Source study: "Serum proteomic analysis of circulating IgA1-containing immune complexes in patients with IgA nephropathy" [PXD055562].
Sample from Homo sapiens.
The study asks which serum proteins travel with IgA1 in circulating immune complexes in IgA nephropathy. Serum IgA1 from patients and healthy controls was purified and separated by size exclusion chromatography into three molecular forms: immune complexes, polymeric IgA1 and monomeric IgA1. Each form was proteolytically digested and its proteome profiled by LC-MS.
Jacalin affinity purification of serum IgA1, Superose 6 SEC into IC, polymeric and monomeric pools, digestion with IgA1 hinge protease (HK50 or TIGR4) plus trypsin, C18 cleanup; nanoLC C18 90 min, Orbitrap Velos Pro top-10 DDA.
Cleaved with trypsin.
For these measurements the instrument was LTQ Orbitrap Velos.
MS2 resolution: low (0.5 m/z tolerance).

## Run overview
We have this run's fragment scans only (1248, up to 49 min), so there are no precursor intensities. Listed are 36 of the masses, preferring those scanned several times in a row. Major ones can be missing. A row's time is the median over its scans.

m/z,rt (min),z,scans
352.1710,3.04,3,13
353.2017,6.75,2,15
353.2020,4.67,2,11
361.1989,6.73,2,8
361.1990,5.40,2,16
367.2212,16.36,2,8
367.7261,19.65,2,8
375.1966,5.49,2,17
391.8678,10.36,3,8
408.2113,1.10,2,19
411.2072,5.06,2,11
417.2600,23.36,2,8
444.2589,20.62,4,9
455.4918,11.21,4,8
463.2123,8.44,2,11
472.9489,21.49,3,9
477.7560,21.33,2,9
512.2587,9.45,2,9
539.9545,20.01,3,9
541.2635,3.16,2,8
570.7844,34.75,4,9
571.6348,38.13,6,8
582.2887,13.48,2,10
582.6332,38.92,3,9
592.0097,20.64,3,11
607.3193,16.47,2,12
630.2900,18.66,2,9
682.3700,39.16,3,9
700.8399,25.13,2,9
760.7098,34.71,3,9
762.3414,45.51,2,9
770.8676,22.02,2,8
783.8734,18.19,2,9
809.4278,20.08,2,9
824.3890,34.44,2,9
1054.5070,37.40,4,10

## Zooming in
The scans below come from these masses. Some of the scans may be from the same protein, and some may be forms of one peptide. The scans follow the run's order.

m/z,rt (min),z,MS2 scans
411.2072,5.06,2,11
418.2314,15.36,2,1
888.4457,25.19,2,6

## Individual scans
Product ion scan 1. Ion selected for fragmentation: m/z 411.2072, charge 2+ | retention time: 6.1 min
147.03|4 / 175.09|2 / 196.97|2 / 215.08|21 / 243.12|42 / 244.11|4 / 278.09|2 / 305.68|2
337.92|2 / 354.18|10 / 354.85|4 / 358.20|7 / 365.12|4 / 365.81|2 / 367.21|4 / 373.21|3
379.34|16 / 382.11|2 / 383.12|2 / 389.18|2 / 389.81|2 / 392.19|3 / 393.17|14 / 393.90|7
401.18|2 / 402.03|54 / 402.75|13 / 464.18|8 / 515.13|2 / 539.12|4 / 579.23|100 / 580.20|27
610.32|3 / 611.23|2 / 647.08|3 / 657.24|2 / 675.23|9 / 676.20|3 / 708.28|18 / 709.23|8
Proposed sequence: LEDM[Oxidation]GLK (95%)
Identified fragments: y1 (147.03), y4 (464.18), y5 (579.23), y6 (708.28), y6 2+ (354.85), b2 (243.12), b3 (358.20), b6 (675.23), b6-H2O (657.24), a2 (215.08), precursor-H2O 2+ (402.03), y5 isotope (580.20), b6 isotope (676.20), y6 isotope (709.23)

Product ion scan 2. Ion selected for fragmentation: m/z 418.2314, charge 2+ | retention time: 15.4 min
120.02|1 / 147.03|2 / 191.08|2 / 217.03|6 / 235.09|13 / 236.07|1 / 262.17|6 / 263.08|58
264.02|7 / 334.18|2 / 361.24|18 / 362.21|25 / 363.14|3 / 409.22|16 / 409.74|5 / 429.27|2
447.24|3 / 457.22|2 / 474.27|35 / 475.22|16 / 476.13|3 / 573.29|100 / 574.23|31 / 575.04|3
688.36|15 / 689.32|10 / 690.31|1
Proposed sequence: SHHLVSR (85%)
Identified fragments: y2 (262.17), y3 (361.24), y4 (474.27), b3 (362.21), a3 (334.18), a4 (447.24), precursor-H2O 2+ (409.22), b3 isotope (363.14)

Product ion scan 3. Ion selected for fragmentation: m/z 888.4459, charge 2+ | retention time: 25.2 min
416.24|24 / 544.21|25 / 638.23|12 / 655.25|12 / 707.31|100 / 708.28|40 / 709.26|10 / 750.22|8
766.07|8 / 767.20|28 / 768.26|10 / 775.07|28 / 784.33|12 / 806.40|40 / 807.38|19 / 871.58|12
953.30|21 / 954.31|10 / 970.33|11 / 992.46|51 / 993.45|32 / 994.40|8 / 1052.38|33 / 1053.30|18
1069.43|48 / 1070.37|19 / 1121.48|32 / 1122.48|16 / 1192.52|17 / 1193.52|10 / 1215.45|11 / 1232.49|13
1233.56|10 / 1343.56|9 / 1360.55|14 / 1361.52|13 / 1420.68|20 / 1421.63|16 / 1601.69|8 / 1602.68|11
Proposed sequence: NLQNNAEWVYQGAIR (99%)
Identified fragments: y4 (416.24), y5 (544.21), y6 (707.31), y7 (806.40), y8 (992.46), y9 (1121.48), y10 (1192.52), y12 (1420.68), y13 2+ (775.07), b6 (655.25), b7 (784.33), b8 (970.33), b9 (1069.43), b10 (1232.49), b11 (1360.55), b14 (1601.69), b6-NH3 (638.23), b7-NH3 (767.20), b8-NH3 (953.30), b9-NH3 (1052.38), b10-NH3 (1215.45), b11-NH3 (1343.56), y6 isotope (708.28), b7-NH3 isotope (768.26), y7 isotope (807.38), b8-NH3 isotope (954.31), y8 isotope (993.45), b9-NH3 isotope (1053.30), b9 isotope (1070.37), y9 isotope (1122.48), y10 isotope (1193.52), b10 isotope (1233.56), b11 isotope (1361.52), y12 isotope (1421.63)

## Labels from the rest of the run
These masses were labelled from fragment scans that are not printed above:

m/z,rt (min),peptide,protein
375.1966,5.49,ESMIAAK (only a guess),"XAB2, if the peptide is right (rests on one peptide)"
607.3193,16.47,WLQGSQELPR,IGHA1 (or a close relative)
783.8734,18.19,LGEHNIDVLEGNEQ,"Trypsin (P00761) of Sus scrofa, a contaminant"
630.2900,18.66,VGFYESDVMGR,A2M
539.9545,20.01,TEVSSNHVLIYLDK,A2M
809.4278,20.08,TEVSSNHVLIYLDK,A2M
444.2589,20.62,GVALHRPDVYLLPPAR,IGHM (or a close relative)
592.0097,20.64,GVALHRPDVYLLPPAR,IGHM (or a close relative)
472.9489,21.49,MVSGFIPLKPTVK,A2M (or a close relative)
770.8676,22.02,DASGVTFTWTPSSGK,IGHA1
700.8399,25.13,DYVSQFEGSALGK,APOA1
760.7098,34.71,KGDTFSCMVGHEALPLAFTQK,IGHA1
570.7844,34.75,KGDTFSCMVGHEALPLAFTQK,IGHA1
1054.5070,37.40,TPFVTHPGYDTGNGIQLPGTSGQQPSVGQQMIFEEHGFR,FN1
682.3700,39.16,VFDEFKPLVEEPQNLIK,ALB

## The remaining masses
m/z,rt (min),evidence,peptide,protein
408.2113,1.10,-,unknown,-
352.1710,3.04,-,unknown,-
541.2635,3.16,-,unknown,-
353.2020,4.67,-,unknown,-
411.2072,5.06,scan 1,LEDM[Oxidation]GLK,A2M
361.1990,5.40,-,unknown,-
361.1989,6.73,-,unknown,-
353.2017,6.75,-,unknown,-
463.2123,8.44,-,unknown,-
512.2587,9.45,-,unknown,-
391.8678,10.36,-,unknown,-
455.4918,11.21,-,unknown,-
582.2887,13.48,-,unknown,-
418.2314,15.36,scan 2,SHHLVSR,APOB
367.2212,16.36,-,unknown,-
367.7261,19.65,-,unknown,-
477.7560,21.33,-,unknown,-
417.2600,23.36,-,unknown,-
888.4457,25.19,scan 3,NLQNNAEWVYQGAIR,APOB
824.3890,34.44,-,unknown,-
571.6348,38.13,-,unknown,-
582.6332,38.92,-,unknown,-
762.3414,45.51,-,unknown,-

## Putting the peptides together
- Scans 2 and 3: 2 peptides of Apolipoprotein B-100 (APOB, P04114). These scans cover residues 1951-1957 and 4107-4121 of its 4563 residues.